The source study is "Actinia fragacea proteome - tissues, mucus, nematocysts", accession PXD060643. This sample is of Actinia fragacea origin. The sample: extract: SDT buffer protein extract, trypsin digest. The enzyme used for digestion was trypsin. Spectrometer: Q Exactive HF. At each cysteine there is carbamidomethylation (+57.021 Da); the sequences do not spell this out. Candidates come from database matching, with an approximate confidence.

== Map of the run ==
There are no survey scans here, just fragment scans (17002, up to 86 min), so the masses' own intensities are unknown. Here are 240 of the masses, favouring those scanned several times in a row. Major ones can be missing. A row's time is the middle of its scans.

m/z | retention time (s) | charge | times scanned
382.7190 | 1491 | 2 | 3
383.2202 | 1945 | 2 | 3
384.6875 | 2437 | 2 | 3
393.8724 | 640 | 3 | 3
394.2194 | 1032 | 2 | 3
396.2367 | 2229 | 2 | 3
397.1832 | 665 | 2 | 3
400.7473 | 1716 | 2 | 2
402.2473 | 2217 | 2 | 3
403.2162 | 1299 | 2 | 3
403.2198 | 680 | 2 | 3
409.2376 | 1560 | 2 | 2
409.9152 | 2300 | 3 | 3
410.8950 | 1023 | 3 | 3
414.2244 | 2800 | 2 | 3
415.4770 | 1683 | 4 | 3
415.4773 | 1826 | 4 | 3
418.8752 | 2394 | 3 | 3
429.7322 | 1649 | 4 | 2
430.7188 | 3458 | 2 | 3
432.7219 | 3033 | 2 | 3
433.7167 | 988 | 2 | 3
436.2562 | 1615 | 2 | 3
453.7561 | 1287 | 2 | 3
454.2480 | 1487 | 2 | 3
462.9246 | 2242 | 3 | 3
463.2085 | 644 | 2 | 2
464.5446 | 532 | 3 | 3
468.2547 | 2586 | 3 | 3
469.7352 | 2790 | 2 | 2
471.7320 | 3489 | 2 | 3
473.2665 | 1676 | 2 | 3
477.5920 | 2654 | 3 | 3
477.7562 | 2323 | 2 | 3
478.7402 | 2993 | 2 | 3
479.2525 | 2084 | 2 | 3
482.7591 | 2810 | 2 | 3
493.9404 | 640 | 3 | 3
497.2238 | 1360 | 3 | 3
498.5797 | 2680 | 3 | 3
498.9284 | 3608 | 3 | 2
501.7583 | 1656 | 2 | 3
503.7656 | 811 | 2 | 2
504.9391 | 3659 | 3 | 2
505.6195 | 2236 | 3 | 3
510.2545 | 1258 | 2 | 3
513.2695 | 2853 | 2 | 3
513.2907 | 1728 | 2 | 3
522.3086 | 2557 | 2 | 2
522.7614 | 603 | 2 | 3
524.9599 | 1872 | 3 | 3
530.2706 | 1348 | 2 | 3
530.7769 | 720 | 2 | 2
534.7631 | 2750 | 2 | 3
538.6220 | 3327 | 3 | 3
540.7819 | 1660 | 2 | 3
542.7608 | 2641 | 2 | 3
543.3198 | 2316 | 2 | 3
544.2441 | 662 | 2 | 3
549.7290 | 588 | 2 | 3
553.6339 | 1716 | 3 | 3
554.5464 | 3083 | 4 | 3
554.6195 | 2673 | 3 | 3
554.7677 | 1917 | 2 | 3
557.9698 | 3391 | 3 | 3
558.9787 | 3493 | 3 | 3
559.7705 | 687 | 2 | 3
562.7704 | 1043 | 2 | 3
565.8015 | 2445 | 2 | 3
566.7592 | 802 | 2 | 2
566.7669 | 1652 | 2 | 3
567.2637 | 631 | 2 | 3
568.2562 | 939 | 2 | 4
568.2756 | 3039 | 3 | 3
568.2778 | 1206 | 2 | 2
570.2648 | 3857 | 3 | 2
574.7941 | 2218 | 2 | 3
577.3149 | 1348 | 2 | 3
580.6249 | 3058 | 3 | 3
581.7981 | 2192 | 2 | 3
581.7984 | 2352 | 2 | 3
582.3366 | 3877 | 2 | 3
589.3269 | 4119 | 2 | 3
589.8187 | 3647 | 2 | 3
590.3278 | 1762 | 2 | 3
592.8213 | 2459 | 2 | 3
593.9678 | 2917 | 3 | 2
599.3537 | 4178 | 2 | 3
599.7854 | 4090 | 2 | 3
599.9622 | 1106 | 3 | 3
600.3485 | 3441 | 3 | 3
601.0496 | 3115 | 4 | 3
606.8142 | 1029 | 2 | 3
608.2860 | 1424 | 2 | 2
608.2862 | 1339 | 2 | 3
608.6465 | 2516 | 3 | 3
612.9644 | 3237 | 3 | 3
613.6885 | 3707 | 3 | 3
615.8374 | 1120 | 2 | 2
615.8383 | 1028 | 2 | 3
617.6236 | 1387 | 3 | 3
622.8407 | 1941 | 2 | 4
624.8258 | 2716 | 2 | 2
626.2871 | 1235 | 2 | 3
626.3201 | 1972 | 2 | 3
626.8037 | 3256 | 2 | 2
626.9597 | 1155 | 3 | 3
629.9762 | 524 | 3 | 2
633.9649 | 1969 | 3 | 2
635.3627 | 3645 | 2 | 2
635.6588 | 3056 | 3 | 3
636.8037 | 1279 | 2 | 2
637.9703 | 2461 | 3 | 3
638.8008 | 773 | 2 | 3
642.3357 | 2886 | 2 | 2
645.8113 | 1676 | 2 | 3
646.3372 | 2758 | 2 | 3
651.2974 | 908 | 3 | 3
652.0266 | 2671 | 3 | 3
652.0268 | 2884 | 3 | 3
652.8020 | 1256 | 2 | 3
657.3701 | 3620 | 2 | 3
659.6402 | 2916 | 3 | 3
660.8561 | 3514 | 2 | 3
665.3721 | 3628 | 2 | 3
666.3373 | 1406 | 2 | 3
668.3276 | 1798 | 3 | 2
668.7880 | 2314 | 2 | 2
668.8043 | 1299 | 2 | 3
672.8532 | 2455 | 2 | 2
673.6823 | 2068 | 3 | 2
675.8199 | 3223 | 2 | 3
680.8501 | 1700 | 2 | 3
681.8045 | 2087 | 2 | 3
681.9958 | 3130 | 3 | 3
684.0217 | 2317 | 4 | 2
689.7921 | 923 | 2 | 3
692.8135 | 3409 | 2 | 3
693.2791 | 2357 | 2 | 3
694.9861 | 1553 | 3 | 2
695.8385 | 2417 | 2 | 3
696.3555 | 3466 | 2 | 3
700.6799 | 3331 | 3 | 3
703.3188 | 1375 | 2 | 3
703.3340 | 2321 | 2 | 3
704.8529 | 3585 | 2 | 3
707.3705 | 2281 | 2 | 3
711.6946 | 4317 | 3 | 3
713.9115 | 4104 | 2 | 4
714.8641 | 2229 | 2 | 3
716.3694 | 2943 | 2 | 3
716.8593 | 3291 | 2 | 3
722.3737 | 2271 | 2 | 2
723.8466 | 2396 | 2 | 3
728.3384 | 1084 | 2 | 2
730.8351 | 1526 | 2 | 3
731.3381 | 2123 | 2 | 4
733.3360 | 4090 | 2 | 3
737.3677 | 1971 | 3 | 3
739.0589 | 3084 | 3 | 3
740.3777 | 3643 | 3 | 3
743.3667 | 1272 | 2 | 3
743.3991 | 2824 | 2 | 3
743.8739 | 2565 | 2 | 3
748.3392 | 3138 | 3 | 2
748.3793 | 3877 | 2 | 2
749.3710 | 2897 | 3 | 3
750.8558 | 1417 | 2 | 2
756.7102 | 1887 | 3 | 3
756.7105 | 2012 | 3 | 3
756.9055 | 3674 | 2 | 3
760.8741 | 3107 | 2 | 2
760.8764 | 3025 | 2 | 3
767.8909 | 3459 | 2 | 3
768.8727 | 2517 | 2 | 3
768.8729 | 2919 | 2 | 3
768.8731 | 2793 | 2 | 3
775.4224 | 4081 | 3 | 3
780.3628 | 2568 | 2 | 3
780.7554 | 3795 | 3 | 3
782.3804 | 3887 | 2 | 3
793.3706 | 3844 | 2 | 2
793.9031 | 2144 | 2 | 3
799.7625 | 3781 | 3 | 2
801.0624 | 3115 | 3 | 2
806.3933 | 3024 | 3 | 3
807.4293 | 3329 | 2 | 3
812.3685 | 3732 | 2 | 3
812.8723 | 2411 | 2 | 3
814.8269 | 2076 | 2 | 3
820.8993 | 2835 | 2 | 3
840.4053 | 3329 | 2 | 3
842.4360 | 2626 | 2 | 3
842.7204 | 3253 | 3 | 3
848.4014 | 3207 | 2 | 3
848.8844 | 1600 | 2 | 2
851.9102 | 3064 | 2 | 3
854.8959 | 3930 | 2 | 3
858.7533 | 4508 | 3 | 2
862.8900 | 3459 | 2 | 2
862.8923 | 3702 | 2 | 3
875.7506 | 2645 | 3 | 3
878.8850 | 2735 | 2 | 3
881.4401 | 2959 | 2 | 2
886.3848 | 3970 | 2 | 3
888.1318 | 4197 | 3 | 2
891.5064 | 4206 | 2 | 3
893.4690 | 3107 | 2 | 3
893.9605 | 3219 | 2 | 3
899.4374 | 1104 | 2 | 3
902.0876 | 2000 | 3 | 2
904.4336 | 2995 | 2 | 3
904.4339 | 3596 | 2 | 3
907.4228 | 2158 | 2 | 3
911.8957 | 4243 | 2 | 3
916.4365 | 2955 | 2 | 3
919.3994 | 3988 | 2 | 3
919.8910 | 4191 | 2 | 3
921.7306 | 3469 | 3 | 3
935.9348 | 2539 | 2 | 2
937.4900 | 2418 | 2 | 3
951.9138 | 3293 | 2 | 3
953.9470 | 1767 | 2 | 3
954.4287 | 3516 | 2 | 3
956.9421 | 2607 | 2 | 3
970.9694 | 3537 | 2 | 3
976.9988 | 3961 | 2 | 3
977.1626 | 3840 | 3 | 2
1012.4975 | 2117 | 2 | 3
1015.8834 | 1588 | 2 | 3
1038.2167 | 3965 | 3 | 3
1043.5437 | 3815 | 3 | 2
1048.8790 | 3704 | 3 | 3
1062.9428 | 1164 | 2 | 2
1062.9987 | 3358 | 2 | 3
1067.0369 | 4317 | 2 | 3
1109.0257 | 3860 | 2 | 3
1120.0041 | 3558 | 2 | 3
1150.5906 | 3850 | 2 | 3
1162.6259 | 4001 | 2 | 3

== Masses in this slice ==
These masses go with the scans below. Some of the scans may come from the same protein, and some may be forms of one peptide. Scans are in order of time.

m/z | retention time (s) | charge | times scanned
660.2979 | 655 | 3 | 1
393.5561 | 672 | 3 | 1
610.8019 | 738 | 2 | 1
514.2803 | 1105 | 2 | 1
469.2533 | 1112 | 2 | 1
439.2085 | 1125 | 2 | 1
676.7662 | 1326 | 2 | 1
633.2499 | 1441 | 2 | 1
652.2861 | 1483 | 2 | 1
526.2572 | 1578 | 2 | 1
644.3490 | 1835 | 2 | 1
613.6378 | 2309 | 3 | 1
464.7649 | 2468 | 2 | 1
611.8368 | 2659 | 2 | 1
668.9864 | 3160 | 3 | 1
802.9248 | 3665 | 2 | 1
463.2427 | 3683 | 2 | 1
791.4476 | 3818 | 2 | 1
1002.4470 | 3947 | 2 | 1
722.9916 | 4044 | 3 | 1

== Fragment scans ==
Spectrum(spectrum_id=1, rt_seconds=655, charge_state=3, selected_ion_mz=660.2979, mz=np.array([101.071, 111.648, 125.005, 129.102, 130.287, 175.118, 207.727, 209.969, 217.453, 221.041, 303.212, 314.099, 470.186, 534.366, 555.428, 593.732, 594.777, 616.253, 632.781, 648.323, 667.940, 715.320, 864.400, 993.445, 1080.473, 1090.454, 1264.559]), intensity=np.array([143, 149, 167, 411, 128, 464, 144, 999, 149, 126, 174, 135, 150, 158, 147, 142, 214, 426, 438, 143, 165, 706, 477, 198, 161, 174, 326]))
Assigned peaks: [(101.07, "imm Q"), (175.12, "y(1)"), (303.21, "y(2)"), (470.19, "b(4)-NH3"), (616.25, "b(5)"), (632.78, "y(11) 2+"), (648.32, "y(5)"), (715.32, "b(6)"), (864.40, "y(7)"), (993.45, "y(8)"), (1080.47, "y(9)"), (1264.56, "y(11)")]
Suggested sequence: KDDQEVPSSESEDTEKR 0.99
Protein: Trichohyalin-like isoform X1 (LOC116302381, A0A6P8IMA5, Actinia tenebrosa)

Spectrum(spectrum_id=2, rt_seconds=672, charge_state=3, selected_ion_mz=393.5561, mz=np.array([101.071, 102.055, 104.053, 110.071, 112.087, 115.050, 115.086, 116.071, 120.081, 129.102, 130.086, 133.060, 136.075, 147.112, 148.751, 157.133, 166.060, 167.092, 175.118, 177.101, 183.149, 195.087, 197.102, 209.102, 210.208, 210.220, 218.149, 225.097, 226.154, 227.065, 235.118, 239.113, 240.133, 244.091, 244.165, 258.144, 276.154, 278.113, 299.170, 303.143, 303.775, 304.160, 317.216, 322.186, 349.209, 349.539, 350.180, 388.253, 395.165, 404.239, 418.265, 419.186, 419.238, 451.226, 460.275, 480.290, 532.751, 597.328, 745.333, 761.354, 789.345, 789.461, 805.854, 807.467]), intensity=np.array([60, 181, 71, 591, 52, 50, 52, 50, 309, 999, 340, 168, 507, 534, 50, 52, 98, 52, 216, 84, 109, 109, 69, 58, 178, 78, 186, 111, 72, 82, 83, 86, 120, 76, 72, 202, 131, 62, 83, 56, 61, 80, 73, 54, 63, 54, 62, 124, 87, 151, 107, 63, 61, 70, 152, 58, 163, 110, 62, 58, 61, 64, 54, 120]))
Assigned peaks: [(101.07, "imm Q"), (102.06, "imm E"), (110.07, "imm H"), (129.10, "y(1)-H2O"), (130.09, "y(1)-NH3"), (147.11, "y(1)"), (227.07, "b(2)-NH3"), (244.09, "b(2)"), (258.14, "y(2)-H2O"), (276.15, "y(2)"), (299.17, "y(5) 2+"), (322.19, "int(LHA)"), (404.24, "y(7) 2+"), (419.24, "int(PLHA)"), (451.23, "b(4)-H2O"), (460.28, "y(4)"), (597.33, "y(5)"), (789.46, "y(7)-H2O"), (807.47, "y(7)")]
Suggested sequence: DQKPLHAIEK 0.95
Protein: Trichohyalin-like isoform X1 (LOC116302381, A0A6P8IMA5, Actinia tenebrosa)

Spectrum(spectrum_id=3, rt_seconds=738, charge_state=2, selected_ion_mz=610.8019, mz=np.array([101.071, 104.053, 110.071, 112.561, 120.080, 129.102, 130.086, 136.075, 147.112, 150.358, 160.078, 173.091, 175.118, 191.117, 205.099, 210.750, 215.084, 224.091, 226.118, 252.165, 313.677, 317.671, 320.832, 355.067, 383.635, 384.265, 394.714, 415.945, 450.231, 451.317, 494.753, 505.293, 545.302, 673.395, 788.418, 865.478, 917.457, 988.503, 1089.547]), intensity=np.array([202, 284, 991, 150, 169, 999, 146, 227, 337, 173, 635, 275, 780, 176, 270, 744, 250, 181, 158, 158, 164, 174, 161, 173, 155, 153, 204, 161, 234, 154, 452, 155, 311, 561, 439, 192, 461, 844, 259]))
Assigned peaks: [(101.07, "imm Q"), (104.05, "imm M"), (173.09, "int(TA)"), (175.12, "y(1)"), (205.10, "a(2)"), (215.08, "b(2)-H2O"), (394.71, "y(6) 2+"), (450.23, "y(7)-H2O 2+"), (494.75, "y(8) 2+"), (545.30, "y(4)"), (673.40, "y(5)"), (788.42, "y(6)"), (917.46, "y(7)"), (988.50, "y(8)"), (1089.55, "y(9)")]
Suggested sequence: MTAEDKEIQR 0.99
Protein: Trichohyalin-like isoform X1 (LOC116302381, A0A6P8IMA5, Actinia tenebrosa)

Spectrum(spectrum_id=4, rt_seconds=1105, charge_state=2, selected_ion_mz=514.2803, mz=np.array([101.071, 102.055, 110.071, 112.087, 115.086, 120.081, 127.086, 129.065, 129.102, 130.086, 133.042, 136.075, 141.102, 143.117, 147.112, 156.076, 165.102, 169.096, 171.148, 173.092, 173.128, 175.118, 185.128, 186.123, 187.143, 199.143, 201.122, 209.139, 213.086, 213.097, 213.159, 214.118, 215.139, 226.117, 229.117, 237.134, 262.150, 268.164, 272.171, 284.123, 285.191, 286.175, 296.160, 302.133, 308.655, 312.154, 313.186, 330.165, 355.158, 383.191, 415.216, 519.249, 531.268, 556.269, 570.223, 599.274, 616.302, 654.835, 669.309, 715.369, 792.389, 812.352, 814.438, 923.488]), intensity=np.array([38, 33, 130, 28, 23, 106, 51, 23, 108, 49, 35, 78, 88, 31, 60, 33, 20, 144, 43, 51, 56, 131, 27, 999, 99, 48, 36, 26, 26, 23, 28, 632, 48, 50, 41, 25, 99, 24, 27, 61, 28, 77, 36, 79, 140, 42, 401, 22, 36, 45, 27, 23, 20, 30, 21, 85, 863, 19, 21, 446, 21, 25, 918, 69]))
Assigned peaks: [(101.07, "imm Q"), (102.06, "imm E"), (112.09, "imm R-NH3"), (171.15, "int(VV-CO)"), (175.12, "y(1)"), (186.12, "a(2)"), (199.14, "int(VV)"), (214.12, "b(2)"), (226.12, "int(PQ)"), (262.15, "y(2)"), (285.19, "a(3)"), (296.16, "b(3)-NH3"), (308.66, "y(5) 2+"), (313.19, "b(3)"), (355.16, "int(PQE)"), (519.25, "y(4)"), (599.27, "y(5)-NH3"), (616.30, "y(5)"), (715.37, "y(6)"), (814.44, "y(7)")]
Suggested sequence: NVVVPQESR 0.99
Protein: dCMP deaminase (LOC116304817, A0A6P8ITV8, Actinia tenebrosa)

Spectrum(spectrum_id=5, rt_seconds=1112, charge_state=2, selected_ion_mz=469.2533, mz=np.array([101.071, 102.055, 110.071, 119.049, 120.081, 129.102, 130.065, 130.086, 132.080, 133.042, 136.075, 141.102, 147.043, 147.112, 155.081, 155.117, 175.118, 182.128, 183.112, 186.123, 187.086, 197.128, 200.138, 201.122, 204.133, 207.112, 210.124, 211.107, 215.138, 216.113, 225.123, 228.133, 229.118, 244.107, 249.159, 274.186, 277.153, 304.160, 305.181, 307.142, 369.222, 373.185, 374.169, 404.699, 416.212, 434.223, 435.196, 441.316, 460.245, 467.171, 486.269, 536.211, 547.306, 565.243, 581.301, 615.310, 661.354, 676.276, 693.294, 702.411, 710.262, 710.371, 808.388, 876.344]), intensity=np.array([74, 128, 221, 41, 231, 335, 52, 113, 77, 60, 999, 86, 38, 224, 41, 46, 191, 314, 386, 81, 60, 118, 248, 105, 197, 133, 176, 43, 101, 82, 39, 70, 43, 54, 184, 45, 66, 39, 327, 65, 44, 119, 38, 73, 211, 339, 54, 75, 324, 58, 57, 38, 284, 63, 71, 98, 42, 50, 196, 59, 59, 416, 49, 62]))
Assigned peaks: [(101.07, "a(1)"), (102.06, "imm E"), (129.10, "y(1)-H2O"), (130.09, "y(1)-NH3"), (136.08, "imm Y"), (147.11, "y(1)"), (186.12, "y(2)-H2O"), (200.14, "a(2)"), (204.13, "y(2)"), (210.12, "b(2)-H2O"), (211.11, "b(2)-NH3"), (228.13, "b(2)"), (249.16, "int(YI-CO)"), (277.15, "int(YI)"), (305.18, "y(3)"), (373.19, "b(3)-H2O"), (374.17, "b(3)-NH3"), (416.21, "y(4)-H2O"), (434.22, "y(4)"), (460.25, "parent-H2O 2+"), (486.27, "b(4)-H2O"), (547.31, "y(5)"), (615.31, "b(5)-H2O"), (710.37, "y(6)")]
Suggested sequence: QVYIETGK 0.99
Protein: Trichohyalin-like isoform X1 (LOC116302381, A0A6P8IMA5, Actinia tenebrosa)

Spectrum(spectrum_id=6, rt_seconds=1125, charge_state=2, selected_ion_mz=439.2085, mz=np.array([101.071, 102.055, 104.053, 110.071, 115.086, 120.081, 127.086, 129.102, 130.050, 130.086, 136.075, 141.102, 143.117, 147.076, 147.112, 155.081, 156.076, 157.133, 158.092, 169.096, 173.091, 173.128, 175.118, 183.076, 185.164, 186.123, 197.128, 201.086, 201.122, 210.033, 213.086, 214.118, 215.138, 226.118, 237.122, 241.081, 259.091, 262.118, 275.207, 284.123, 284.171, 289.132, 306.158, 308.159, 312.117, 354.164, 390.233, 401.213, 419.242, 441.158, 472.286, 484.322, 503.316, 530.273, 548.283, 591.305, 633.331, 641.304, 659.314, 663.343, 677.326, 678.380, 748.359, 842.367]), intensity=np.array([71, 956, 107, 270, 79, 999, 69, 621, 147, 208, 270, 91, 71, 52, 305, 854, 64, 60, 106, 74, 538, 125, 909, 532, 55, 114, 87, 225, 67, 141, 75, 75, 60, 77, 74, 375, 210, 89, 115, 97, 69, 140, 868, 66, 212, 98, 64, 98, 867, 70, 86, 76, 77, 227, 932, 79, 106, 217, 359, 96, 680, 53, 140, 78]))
Assigned peaks: [(102.06, "a(1)"), (104.05, "imm M"), (158.09, "y(1)-NH3"), (173.09, "a(2)"), (175.12, "y(1)"), (183.08, "b(2)-H2O"), (201.09, "b(2)"), (241.08, "int(EE-H2O)"), (259.09, "int(EE)"), (289.13, "y(2)-NH3"), (306.16, "y(2)"), (312.12, "b(3)-H2O"), (419.24, "y(3)"), (441.16, "b(4)-H2O"), (530.27, "y(4)-H2O"), (548.28, "y(4)"), (659.31, "y(5)-H2O"), (677.33, "y(5)"), (748.36, "y(6)")]
Suggested sequence: EAEELMR 0.99
Protein: Trichohyalin-like isoform X1 (LOC116302381, A0A6P8IMA5, Actinia tenebrosa)

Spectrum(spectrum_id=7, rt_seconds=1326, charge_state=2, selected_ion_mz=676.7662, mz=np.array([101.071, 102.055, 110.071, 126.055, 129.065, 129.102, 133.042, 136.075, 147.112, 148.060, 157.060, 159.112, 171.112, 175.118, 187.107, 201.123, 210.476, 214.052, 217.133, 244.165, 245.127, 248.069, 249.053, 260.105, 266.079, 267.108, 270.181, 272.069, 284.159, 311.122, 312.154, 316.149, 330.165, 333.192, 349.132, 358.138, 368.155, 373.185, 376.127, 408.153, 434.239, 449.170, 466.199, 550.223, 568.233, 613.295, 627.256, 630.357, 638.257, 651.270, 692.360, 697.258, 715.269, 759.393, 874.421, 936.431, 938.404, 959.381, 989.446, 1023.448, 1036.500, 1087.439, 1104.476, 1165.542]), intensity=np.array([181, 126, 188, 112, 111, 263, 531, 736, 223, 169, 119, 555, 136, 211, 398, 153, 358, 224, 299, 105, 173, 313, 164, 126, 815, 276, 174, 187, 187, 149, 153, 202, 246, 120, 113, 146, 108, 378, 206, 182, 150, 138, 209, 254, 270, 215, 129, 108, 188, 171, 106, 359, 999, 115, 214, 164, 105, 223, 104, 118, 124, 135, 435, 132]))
Assigned peaks: [(101.07, "imm Q"), (102.06, "a(1)"), (110.07, "imm H"), (133.04, "imm C(cam)"), (248.07, "y(2)-H2O"), (266.08, "y(2)"), (267.11, "b(2)"), (349.13, "b(6)-H2O 2+"), (358.14, "b(6) 2+"), (368.16, "b(3)"), (373.19, "int(PFQ)"), (376.13, "y(3)-H2O"), (449.17, "int(TAEM(ox))"), (550.22, "b(5)-H2O"), (568.23, "b(5)"), (638.26, "y(5)"), (651.27, "b(6)-CH4SO"), (697.26, "b(6)-H2O"), (715.27, "b(6)"), (959.38, "b(8)"), (1023.45, "b(9)-CH4SO"), (1087.44, "b(9)")]
Suggested sequence: EHTAEM(ox)PFQCS 0.99
Protein: ZP domain-containing protein-like (LOC116301744, A0A6P8IIX3, Actinia tenebrosa)

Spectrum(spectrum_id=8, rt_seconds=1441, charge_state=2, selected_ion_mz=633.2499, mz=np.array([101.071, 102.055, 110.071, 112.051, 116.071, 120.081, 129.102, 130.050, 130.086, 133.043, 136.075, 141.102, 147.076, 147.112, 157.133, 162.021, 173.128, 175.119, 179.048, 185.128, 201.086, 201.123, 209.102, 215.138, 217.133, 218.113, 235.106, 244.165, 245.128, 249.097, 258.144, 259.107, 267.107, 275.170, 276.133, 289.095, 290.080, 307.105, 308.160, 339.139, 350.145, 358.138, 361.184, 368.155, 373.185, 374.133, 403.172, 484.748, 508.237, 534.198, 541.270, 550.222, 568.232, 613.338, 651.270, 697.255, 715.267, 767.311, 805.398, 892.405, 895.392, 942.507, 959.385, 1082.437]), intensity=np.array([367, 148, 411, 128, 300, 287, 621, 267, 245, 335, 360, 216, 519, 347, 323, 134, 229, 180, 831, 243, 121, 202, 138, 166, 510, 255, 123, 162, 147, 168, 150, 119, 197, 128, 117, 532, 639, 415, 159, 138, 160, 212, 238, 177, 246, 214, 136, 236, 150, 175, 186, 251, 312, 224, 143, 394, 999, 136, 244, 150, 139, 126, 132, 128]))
Relative to scan 7, this peptide measures about 87.03 Da lighter. Shared peaks include scan 7's b(2), b(3), b(5), b(6), b(6) 2+ and b(8). Moved by the same mass: scan 7's y(2) to 179.05 (y(1) here).
Assigned peaks: [(101.07, "imm Q"), (102.06, "a(1)"), (110.07, "imm H"), (120.08, "imm F"), (133.04, "imm C(cam)"), (179.05, "y(1)"), (249.10, "b(2)-H2O"), (267.11, "b(2)"), (289.10, "y(2)-H2O"), (290.08, "y(2)-NH3"), (307.11, "y(2)"), (350.15, "b(3)-H2O"), (358.14, "b(6) 2+"), (368.16, "b(3)"), (373.19, "int(PFQ)"), (374.13, "int(EM(ox)P)"), (534.20, "y(4)-NH3"), (550.22, "b(5)-H2O"), (568.23, "b(5)"), (651.27, "b(6)-CH4SO"), (697.26, "b(6)-H2O"), (715.27, "b(6)"), (895.39, "b(8)-CH4SO"), (959.39, "b(8)")]
Suggested sequence: EHTAEM(ox)PFQC 0.99
Protein: ZP domain-containing protein-like (LOC116301744, A0A6P8IIX3, Actinia tenebrosa)

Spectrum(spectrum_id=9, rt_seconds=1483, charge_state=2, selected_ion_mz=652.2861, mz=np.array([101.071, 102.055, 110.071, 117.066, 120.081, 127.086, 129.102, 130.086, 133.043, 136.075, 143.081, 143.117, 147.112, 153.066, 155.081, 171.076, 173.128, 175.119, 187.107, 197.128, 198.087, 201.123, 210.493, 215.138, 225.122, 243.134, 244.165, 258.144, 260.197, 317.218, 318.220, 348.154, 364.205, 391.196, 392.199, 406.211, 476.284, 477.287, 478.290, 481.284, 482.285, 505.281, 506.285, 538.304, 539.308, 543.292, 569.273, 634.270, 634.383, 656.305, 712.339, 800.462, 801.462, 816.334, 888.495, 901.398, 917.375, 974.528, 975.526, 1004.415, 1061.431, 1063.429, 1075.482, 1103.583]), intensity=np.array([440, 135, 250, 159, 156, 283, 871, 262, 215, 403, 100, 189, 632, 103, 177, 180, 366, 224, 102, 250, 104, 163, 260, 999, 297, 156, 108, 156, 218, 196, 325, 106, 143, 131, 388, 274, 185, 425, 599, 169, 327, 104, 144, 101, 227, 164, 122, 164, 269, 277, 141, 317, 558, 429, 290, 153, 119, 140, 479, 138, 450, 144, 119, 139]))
Assigned peaks: [(102.06, "a(1)"), (129.10, "y(1)-H2O"), (130.09, "y(1)-NH3"), (133.04, "imm C(cam)"), (136.08, "imm Y"), (147.11, "y(1)"), (215.14, "a(2)"), (225.12, "b(2)-H2O"), (243.13, "b(2)"), (258.14, "int(LGS)"), (406.21, "y(3)"), (569.27, "y(4)"), (656.31, "y(5)"), (816.33, "y(6)"), (917.38, "y(7)"), (1004.42, "y(8)"), (1061.43, "y(9)")]
Suggested sequence: ELGSTCSYCVK 0.99
Protein: Uncharacterized protein LOC116300486 (LOC116300486, A0A6P8IAN3, Actinia tenebrosa)

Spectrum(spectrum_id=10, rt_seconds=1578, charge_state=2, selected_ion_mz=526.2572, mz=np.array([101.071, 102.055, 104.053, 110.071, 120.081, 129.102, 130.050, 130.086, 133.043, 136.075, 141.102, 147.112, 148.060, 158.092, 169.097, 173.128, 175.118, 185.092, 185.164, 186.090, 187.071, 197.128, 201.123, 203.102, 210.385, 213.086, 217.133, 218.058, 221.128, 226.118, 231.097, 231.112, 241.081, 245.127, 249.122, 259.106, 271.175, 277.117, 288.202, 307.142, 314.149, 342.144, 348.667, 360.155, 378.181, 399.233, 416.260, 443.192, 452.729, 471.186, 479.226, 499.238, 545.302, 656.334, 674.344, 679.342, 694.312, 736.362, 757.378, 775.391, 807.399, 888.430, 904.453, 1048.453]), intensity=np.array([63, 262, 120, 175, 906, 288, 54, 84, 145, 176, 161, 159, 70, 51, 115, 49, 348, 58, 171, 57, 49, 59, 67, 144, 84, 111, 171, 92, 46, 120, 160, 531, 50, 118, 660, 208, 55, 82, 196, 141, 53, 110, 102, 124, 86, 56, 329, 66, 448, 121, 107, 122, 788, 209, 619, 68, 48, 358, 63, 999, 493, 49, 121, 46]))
Assigned peaks: no assignments
Suggested sequence: not identified
Some peaks fit a peptide that may have been co-isolated: FPAGSITACK, 2+, precursor 526.27. Ions: y(1) 147.11, b(2) 245.13, y(2) 307.14, y(3) 378.18, y(4) 479.23, y(6) 679.34, y(7) 736.36, y(8) 807.40, y(9) 904.45

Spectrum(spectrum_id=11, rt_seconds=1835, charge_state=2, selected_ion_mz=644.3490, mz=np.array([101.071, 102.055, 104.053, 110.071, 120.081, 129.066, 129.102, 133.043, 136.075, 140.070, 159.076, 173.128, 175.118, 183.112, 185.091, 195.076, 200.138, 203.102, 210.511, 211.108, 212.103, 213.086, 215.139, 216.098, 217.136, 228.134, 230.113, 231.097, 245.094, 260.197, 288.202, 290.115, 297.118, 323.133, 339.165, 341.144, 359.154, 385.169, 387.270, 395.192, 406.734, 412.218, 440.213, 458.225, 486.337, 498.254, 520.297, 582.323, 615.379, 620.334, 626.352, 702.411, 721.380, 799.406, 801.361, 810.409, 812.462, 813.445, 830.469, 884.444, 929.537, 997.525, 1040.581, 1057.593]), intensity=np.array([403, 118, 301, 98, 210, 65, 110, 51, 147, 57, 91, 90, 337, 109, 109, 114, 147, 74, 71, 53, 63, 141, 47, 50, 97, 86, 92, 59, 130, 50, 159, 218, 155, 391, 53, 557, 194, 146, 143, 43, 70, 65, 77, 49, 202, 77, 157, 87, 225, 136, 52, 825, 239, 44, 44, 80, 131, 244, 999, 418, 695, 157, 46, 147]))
Assigned peaks: [(101.07, "imm Q"), (102.06, "a(1)"), (175.12, "y(1)"), (200.14, "int(QV-CO)"), (203.10, "a(2)"), (212.10, "int(TQ-H2O)"), (213.09, "b(2)-H2O"), (216.10, "int(QS)"), (228.13, "int(QV)"), (230.11, "int(TQ)"), (231.10, "b(2)"), (288.20, "y(2)"), (341.14, "b(3)-H2O"), (359.15, "b(3)"), (387.27, "y(3)"), (406.73, "y(7)-H2O 2+"), (440.21, "b(4)-H2O"), (458.23, "b(4)"), (486.34, "y(4)"), (520.30, "y(9)-H2O 2+"), (615.38, "y(5)"), (702.41, "y(6)"), (812.46, "y(7)-H2O"), (813.45, "y(7)-NH3"), (830.47, "y(7)"), (929.54, "y(8)"), (1057.59, "y(9)")]
Suggested sequence: ETQVQSEVVLR 0.99
Protein: Trichohyalin-like isoform X1 (LOC116302381, A0A6P8IMA5, Actinia tenebrosa)

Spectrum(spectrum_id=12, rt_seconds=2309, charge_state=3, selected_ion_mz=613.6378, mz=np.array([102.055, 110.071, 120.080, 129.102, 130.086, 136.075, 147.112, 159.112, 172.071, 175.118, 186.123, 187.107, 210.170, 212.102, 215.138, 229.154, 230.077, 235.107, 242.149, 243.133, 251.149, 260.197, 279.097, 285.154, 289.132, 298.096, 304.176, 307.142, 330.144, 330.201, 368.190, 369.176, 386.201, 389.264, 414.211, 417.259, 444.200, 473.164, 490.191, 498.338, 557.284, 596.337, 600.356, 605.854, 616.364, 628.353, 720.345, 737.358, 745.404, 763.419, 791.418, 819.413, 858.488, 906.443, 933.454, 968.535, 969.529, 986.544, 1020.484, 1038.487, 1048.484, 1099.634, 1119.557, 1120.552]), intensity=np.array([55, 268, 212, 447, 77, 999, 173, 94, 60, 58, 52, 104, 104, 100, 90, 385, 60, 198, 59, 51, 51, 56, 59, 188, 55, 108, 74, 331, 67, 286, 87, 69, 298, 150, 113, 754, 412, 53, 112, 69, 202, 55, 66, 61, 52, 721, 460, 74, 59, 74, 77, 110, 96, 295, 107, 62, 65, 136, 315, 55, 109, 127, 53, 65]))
Assigned peaks: [(110.07, "imm H"), (120.08, "imm F"), (129.10, "y(1)-H2O"), (130.09, "y(1)-NH3"), (136.08, "imm Y"), (147.11, "y(1)"), (212.10, "int(PN)"), (230.08, "int(DN)"), (251.15, "int(LH)"), (279.10, "int(YD)"), (289.13, "y(2)-H2O"), (298.10, "int(HC)"), (304.18, "b(2)"), (307.14, "y(2)"), (389.26, "a(3)"), (414.21, "int(YLH)"), (417.26, "b(3)"), (444.20, "y(3)"), (490.19, "int(PNYD)"), (557.28, "y(4)"), (600.36, "a(5)"), (628.35, "b(5)"), (720.35, "y(5)"), (763.42, "a(6)"), (791.42, "b(6)"), (819.41, "y(6)"), (906.44, "b(7)"), (933.45, "y(7)"), (1020.48, "b(8)"), (1048.48, "y(8)"), (1119.56, "b(9)"), (1120.55, "b(9) iso1")]
Suggested sequence: RFLPNYDNVYLHCK 0.99
Protein: ZP domain-containing protein-like (LOC116301744, A0A6P8IIX3, Actinia tenebrosa)

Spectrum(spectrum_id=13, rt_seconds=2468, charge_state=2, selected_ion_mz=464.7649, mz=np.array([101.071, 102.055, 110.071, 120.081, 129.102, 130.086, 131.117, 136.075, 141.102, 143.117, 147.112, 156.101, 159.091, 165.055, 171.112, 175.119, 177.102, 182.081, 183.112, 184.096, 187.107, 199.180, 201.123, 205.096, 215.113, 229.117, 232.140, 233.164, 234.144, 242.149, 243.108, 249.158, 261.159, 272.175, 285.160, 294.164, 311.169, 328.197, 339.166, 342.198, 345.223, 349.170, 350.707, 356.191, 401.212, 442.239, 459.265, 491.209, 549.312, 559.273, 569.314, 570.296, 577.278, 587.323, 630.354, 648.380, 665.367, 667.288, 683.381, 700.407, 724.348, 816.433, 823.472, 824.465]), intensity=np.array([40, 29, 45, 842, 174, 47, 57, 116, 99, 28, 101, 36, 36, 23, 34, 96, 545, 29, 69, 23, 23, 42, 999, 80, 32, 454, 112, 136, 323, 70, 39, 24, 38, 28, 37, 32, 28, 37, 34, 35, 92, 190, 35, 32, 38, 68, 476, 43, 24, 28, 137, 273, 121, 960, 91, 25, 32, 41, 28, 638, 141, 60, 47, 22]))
Assigned peaks: [(101.07, "imm Q"), (143.12, "int(LG-CO)"), (171.11, "int(LG)"), (175.12, "y(1)"), (201.12, "a(2)"), (215.11, "y(2)-NH3"), (229.12, "b(2)"), (232.14, "y(2)"), (242.15, "int(IQ)"), (243.11, "int(QN)"), (294.16, "y(5) 2+"), (328.20, "y(3)-NH3"), (342.20, "b(3)"), (345.22, "y(3)"), (350.71, "y(6) 2+"), (356.19, "int(IQN)"), (442.24, "y(4)-NH3"), (459.27, "y(4)"), (570.30, "y(5)-NH3"), (587.32, "y(5)"), (683.38, "y(6)-NH3"), (700.41, "y(6)")]
Suggested sequence: DLIQNLGR 0.99
Protein: EH domain-binding protein 1-like isoform X1 (LOC116292830, A0A6P8HTM4, Actinia tenebrosa)

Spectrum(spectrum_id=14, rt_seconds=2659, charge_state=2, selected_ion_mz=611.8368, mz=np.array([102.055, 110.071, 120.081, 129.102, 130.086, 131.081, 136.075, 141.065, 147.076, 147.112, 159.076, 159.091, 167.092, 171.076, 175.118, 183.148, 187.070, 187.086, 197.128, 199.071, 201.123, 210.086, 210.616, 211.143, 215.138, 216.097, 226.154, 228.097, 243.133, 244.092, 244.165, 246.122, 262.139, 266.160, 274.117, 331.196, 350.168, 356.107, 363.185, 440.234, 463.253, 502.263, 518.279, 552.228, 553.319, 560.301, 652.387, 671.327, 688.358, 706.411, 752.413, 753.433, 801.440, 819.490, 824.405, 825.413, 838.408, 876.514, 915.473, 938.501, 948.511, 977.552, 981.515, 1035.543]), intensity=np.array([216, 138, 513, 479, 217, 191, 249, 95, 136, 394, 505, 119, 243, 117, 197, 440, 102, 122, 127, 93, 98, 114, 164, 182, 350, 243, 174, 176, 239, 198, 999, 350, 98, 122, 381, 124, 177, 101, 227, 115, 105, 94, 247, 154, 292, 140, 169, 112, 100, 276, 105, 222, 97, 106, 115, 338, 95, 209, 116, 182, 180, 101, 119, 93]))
Assigned peaks: [(129.10, "y(1)-H2O"), (130.09, "y(1)-NH3"), (131.08, "a(2)"), (136.08, "imm Y"), (141.07, "b(2)-H2O"), (147.11, "y(1)"), (159.08, "b(2)"), (226.15, "y(2)-H2O"), (228.10, "b(3)-H2O"), (244.17, "y(2)"), (350.17, "int(SVY)"), (463.25, "int(LSVY)"), (706.41, "y(6)"), (819.49, "y(7)"), (876.51, "y(8)")]
Suggested sequence: ASSTGLSVYIPK 0.99
Protein: dCMP deaminase (LOC116304817, A0A6P8ITV8, Actinia tenebrosa)

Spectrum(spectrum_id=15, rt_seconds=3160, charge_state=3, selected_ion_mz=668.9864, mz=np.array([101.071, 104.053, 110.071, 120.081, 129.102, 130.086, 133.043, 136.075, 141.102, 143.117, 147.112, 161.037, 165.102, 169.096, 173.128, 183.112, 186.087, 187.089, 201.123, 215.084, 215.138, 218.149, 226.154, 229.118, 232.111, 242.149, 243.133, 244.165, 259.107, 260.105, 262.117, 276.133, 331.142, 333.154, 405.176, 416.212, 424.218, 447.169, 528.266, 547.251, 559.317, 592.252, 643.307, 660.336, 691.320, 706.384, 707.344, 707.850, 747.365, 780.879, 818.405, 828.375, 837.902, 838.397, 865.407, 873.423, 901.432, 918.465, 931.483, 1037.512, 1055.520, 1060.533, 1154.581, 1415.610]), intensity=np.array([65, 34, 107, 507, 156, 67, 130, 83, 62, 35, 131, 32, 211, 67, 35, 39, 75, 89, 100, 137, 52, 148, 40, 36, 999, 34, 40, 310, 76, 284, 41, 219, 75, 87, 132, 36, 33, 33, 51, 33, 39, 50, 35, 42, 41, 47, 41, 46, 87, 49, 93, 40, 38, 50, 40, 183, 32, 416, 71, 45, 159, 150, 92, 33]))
Assigned peaks: [(101.07, "imm Q"), (104.05, "imm M"), (110.07, "imm H"), (120.08, "imm F"), (129.10, "y(1)-H2O"), (130.09, "y(1)-NH3"), (133.04, "a(1)"), (147.11, "y(1)"), (186.09, "int(AN)"), (201.12, "y(2)-NH3"), (218.15, "y(2)"), (232.11, "a(2)"), (242.15, "int(GIA)"), (260.11, "b(2)"), (262.12, "int(NF)"), (331.14, "b(3)"), (333.15, "int(ANF)"), (528.27, "y(10) 2+"), (559.32, "y(6)"), (592.25, "b(5)"), (706.38, "y(7)"), (707.34, "y(13) 2+"), (707.85, "y(13) 2+ iso1"), (780.88, "y(14) 2+"), (837.90, "y(15) 2+"), (838.40, "y(15) 2+ iso1"), (873.42, "y(16) 2+"), (901.43, "y(9)-NH3"), (918.47, "y(9)"), (1037.51, "y(10)-H2O"), (1055.52, "y(10)"), (1154.58, "y(11)")]
Suggested sequence: CVANFMQVHPDFGNGIAK 0.99
Protein: Catalase (LOC116300772, A0A6P8IFP3, Actinia tenebrosa)

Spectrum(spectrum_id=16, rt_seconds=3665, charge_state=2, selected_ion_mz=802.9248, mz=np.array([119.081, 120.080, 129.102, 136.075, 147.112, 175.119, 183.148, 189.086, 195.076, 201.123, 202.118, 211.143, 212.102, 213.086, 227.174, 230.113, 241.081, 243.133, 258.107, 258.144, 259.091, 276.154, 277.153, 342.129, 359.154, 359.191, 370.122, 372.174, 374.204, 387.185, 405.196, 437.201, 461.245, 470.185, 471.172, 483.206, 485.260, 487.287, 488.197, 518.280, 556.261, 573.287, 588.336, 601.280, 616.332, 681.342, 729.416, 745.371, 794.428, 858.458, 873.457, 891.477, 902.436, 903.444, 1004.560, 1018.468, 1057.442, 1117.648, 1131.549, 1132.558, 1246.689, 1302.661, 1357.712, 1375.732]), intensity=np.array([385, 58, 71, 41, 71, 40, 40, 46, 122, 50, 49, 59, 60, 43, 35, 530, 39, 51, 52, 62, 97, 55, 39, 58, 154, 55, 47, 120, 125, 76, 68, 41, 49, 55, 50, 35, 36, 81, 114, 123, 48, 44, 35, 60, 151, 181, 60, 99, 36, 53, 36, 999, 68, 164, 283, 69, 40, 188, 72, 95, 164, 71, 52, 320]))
Assigned peaks: [(129.10, "y(1)-H2O"), (136.08, "imm Y"), (147.11, "y(1)"), (183.15, "int(LP-CO)"), (202.12, "a(2)"), (211.14, "int(LP)"), (212.10, "b(2)-H2O"), (213.09, "b(2)-NH3"), (227.17, "int(LL)"), (230.11, "b(2)"), (241.08, "int(EE-H2O)"), (243.13, "int(EL)"), (258.11, "int(QE)"), (258.14, "y(2)-H2O"), (259.09, "int(EE)"), (276.15, "y(2)"), (277.15, "int(IY)"), (342.13, "b(3)-NH3"), (359.15, "b(3)"), (372.17, "int(EEL)"), (374.20, "int(PIY)"), (387.19, "y(3)-H2O"), (405.20, "y(3)"), (470.19, "b(4)-H2O"), (471.17, "b(4)-NH3"), (485.26, "int(EELL)"), (487.29, "int(LPIY)"), (488.20, "b(4)"), (518.28, "y(4)"), (573.29, "a(5)"), (601.28, "b(5)"), (616.33, "int(PIYLE)"), (681.34, "y(5)"), (745.37, "int(PIYLEE)"), (794.43, "y(6)"), (891.48, "y(7)"), (1004.56, "y(8)"), (1117.65, "y(9)"), (1246.69, "y(10)"), (1357.71, "y(11)-H2O"), (1375.73, "y(11)")]
Suggested sequence: TQEELLPIYLEEK 0.99
Protein: Trichohyalin-like isoform X1 (LOC116302381, A0A6P8IMA5, Actinia tenebrosa)

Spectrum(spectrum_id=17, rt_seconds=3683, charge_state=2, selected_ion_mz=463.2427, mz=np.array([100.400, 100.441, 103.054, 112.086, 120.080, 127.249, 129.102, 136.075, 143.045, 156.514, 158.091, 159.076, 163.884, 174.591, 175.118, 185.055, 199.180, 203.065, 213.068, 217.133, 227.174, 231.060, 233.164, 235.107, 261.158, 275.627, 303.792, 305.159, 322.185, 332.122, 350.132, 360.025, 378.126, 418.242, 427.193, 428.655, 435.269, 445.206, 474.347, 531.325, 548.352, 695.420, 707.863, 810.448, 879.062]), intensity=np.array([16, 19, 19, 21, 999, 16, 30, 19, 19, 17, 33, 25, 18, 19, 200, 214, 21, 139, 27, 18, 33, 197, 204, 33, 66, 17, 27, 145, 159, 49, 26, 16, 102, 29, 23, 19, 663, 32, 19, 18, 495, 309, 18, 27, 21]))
Assigned peaks: [(112.09, "imm R-NH3"), (120.08, "imm F"), (158.09, "y(1)-NH3"), (175.12, "y(1)"), (199.18, "int(II-CO)"), (203.07, "a(2)"), (227.17, "int(II)"), (231.06, "b(2)"), (233.16, "int(FI-CO)"), (261.16, "int(FI)"), (305.16, "y(2)-NH3"), (322.19, "y(2)"), (350.13, "a(3)"), (378.13, "b(3)"), (418.24, "y(3)-NH3"), (435.27, "y(3)"), (531.33, "y(4)-NH3"), (548.35, "y(4)"), (695.42, "y(5)"), (810.45, "y(6)")]
Suggested sequence: DDFIIFR 0.99
Protein: ZP domain-containing protein-like (LOC116301744, A0A6P8IIX3, Actinia tenebrosa)

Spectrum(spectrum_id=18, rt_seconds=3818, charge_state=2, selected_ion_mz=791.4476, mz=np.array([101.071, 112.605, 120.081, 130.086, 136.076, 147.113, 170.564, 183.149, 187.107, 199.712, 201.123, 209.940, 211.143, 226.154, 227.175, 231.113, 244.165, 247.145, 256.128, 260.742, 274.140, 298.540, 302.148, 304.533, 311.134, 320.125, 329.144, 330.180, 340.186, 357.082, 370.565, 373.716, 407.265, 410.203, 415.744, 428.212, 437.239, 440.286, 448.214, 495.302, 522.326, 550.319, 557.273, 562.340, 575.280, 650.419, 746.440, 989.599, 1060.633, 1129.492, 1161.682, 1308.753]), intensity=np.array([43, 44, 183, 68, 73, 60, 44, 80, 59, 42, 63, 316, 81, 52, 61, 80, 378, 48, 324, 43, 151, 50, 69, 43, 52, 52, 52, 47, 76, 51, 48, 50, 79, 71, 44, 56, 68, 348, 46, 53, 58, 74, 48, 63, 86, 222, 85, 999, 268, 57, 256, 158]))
Assigned peaks: [(120.08, "imm F"), (130.09, "y(1)-NH3"), (147.11, "y(1)"), (183.15, "int(PL-CO)"), (187.11, "int(SV)"), (211.14, "int(PL)"), (226.15, "y(2)-H2O"), (244.17, "y(2)"), (247.15, "int(VF)"), (256.13, "b(3)-H2O"), (274.14, "b(3)"), (340.19, "int(PLE)"), (407.27, "int(PIPV)"), (437.24, "int(PLEP)"), (440.29, "y(4)"), (495.30, "y(9) 2+"), (550.32, "int(PLEPI)"), (575.28, "b(6)-H2O"), (650.42, "y(6)"), (989.60, "y(9)"), (1060.63, "y(10)"), (1161.68, "y(11)"), (1308.75, "y(12)")]
Suggested sequence: SSVFTAPLEPIPVPK 0.99
Protein: Microtubule-associated protein Jupiter (LOC116295621, A0A6P8HVG6, Actinia tenebrosa)

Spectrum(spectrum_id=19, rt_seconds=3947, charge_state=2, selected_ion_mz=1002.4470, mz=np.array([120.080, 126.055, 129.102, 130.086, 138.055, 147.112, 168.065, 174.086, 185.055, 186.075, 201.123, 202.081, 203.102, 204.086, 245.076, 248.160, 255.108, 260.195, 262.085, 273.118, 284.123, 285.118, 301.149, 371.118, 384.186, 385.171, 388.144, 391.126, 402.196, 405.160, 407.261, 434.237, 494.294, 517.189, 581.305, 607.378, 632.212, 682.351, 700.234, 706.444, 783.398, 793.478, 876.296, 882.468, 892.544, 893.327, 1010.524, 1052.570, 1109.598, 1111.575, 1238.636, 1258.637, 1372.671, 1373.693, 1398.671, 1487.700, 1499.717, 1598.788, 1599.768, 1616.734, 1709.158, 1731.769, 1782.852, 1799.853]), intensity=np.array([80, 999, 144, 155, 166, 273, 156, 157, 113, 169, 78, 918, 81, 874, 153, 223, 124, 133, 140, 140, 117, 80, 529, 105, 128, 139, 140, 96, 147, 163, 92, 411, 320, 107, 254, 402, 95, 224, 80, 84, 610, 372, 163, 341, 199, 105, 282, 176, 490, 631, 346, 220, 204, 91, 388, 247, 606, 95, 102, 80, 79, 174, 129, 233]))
Assigned peaks: [(120.08, "imm F"), (129.10, "y(1)-H2O"), (130.09, "y(1)-NH3"), (147.11, "y(1)"), (174.09, "a(2)"), (185.06, "b(2)-NH3"), (201.12, "int(VT)"), (202.08, "b(2)"), (203.10, "int(TT)"), (245.08, "int(DE)"), (248.16, "y(2)"), (255.11, "b(3)-H2O"), (273.12, "b(3)"), (371.12, "b(4)-NH3"), (388.14, "b(4)"), (434.24, "y(3)"), (517.19, "b(5)"), (581.31, "y(4)"), (632.21, "b(6)"), (682.35, "y(5)"), (783.40, "y(6)"), (876.30, "b(8)-NH3"), (882.47, "y(7)"), (893.33, "b(8)"), (1010.52, "y(8)"), (1111.58, "y(9)"), (1258.64, "y(10)"), (1372.67, "y(11)"), (1487.70, "y(12)"), (1616.73, "y(13)"), (1731.77, "y(14)")]
Suggested sequence: NSADEDNFTQVTTFWTK 0.90
Protein: Catalase (LOC116300772, A0A6P8IFP3, Actinia tenebrosa)

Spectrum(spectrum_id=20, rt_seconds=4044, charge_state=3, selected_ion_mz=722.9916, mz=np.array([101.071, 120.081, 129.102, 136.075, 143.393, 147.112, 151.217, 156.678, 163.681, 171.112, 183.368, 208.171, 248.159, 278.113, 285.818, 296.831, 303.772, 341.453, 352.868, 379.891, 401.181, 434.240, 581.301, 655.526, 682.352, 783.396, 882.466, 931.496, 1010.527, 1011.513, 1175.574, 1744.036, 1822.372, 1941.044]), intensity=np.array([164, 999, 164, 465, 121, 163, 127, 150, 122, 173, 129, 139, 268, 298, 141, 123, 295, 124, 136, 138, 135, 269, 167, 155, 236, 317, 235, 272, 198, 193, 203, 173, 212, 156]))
Against scan 19, the neutral mass is about 163.07 Da heavier. The peaks in common include scan 19's y(1), y(2), y(3), y(4), y(5), y(6), y(7) and y(8).
Assigned peaks: [(101.07, "imm Q"), (120.08, "imm F"), (129.10, "y(1)-H2O"), (136.08, "imm Y"), (147.11, "y(1)"), (248.16, "y(2)"), (278.11, "b(2)"), (434.24, "y(3)"), (581.30, "y(4)"), (682.35, "y(5)"), (783.40, "y(6)"), (882.47, "y(7)"), (1010.53, "y(8)")]
Suggested sequence: YNSADEDNFTQVTTFWTK 0.99
Protein: Catalase (LOC116300772, A0A6P8IFP3, Actinia tenebrosa)

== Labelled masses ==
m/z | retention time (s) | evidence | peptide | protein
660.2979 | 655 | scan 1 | KDDQEVPSSESEDTEKR | Trichohyalin-like isoform X1 (A0A6P8IMA5)
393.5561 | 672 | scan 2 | DQKPLHAIEK | Trichohyalin-like isoform X1 (A0A6P8IMA5)
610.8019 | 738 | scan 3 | MTAEDKEIQR | Trichohyalin-like isoform X1 (A0A6P8IMA5)
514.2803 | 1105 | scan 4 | NVVVPQESR | dCMP deaminase (A0A6P8ITV8)
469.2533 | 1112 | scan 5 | QVYIETGK | Trichohyalin-like isoform X1 (A0A6P8IMA5)
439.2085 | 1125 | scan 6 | EAEELMR | Trichohyalin-like isoform X1 (A0A6P8IMA5)
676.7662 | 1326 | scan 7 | EHTAEM(ox)PFQCS | ZP domain-containing protein-like (A0A6P8IIX3)
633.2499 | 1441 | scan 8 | EHTAEM(ox)PFQC | ZP domain-containing protein-like (A0A6P8IIX3)
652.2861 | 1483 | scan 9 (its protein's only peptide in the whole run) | ELGSTCSYCVK | Uncharacterized protein LOC116300486 (A0A6P8IAN3) (rests on one peptide)
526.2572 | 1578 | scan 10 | not assigned | -
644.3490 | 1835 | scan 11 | ETQVQSEVVLR | Trichohyalin-like isoform X1 (A0A6P8IMA5)
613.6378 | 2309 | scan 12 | RFLPNYDNVYLHCK | ZP domain-containing protein-like (A0A6P8IIX3)
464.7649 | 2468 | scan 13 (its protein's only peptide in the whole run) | DLIQNLGR | EH domain-binding protein 1-like isoform X1 (A0A6P8HTM4) (rests on one peptide)
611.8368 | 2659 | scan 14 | ASSTGLSVYIPK | dCMP deaminase (A0A6P8ITV8)
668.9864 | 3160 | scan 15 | CVANFMQVHPDFGNGIAK | Catalase (A0A6P8IFP3)
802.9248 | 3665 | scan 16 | TQEELLPIYLEEK | Trichohyalin-like isoform X1 (A0A6P8IMA5)
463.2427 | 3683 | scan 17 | DDFIIFR | ZP domain-containing protein-like (A0A6P8IIX3)
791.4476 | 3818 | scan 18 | SSVFTAPLEPIPVPK | Microtubule-associated protein Jupiter (A0A6P8HVG6)
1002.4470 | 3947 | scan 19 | NSADEDNFTQVTTFWTK | Catalase (A0A6P8IFP3)
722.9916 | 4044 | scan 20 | YNSADEDNFTQVTTFWTK | Catalase (A0A6P8IFP3)

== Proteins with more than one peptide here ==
- Scans 1, 2, 3, 5, 6, 11 and 16: 7 peptides of Trichohyalin-like isoform X1 (LOC116302381, A0A6P8IMA5, Actinia tenebrosa). These scans cover residues 595-607, 718-725, 783-792, 870-879, 904-910, 972-982 and 990-1006 of its 1311 residues.
- Scans 4 and 14: 2 peptides of dCMP deaminase (LOC116304817, A0A6P8ITV8, Actinia tenebrosa). These scans cover residues 161-172 and 428-436 of its 462 residues.
- Scans 7, 8, 12 and 17: 4 peptides of ZP domain-containing protein-like (LOC116301744, A0A6P8IIX3, Actinia tenebrosa). These scans cover residues 81-87, 128-138 and 258-271 of its 379 residues.
- Scans 15, 19 and 20: 3 peptides of Catalase (LOC116300772, A0A6P8IFP3, Actinia tenebrosa). These scans cover residues 428-445 and 474-491 of its 509 residues.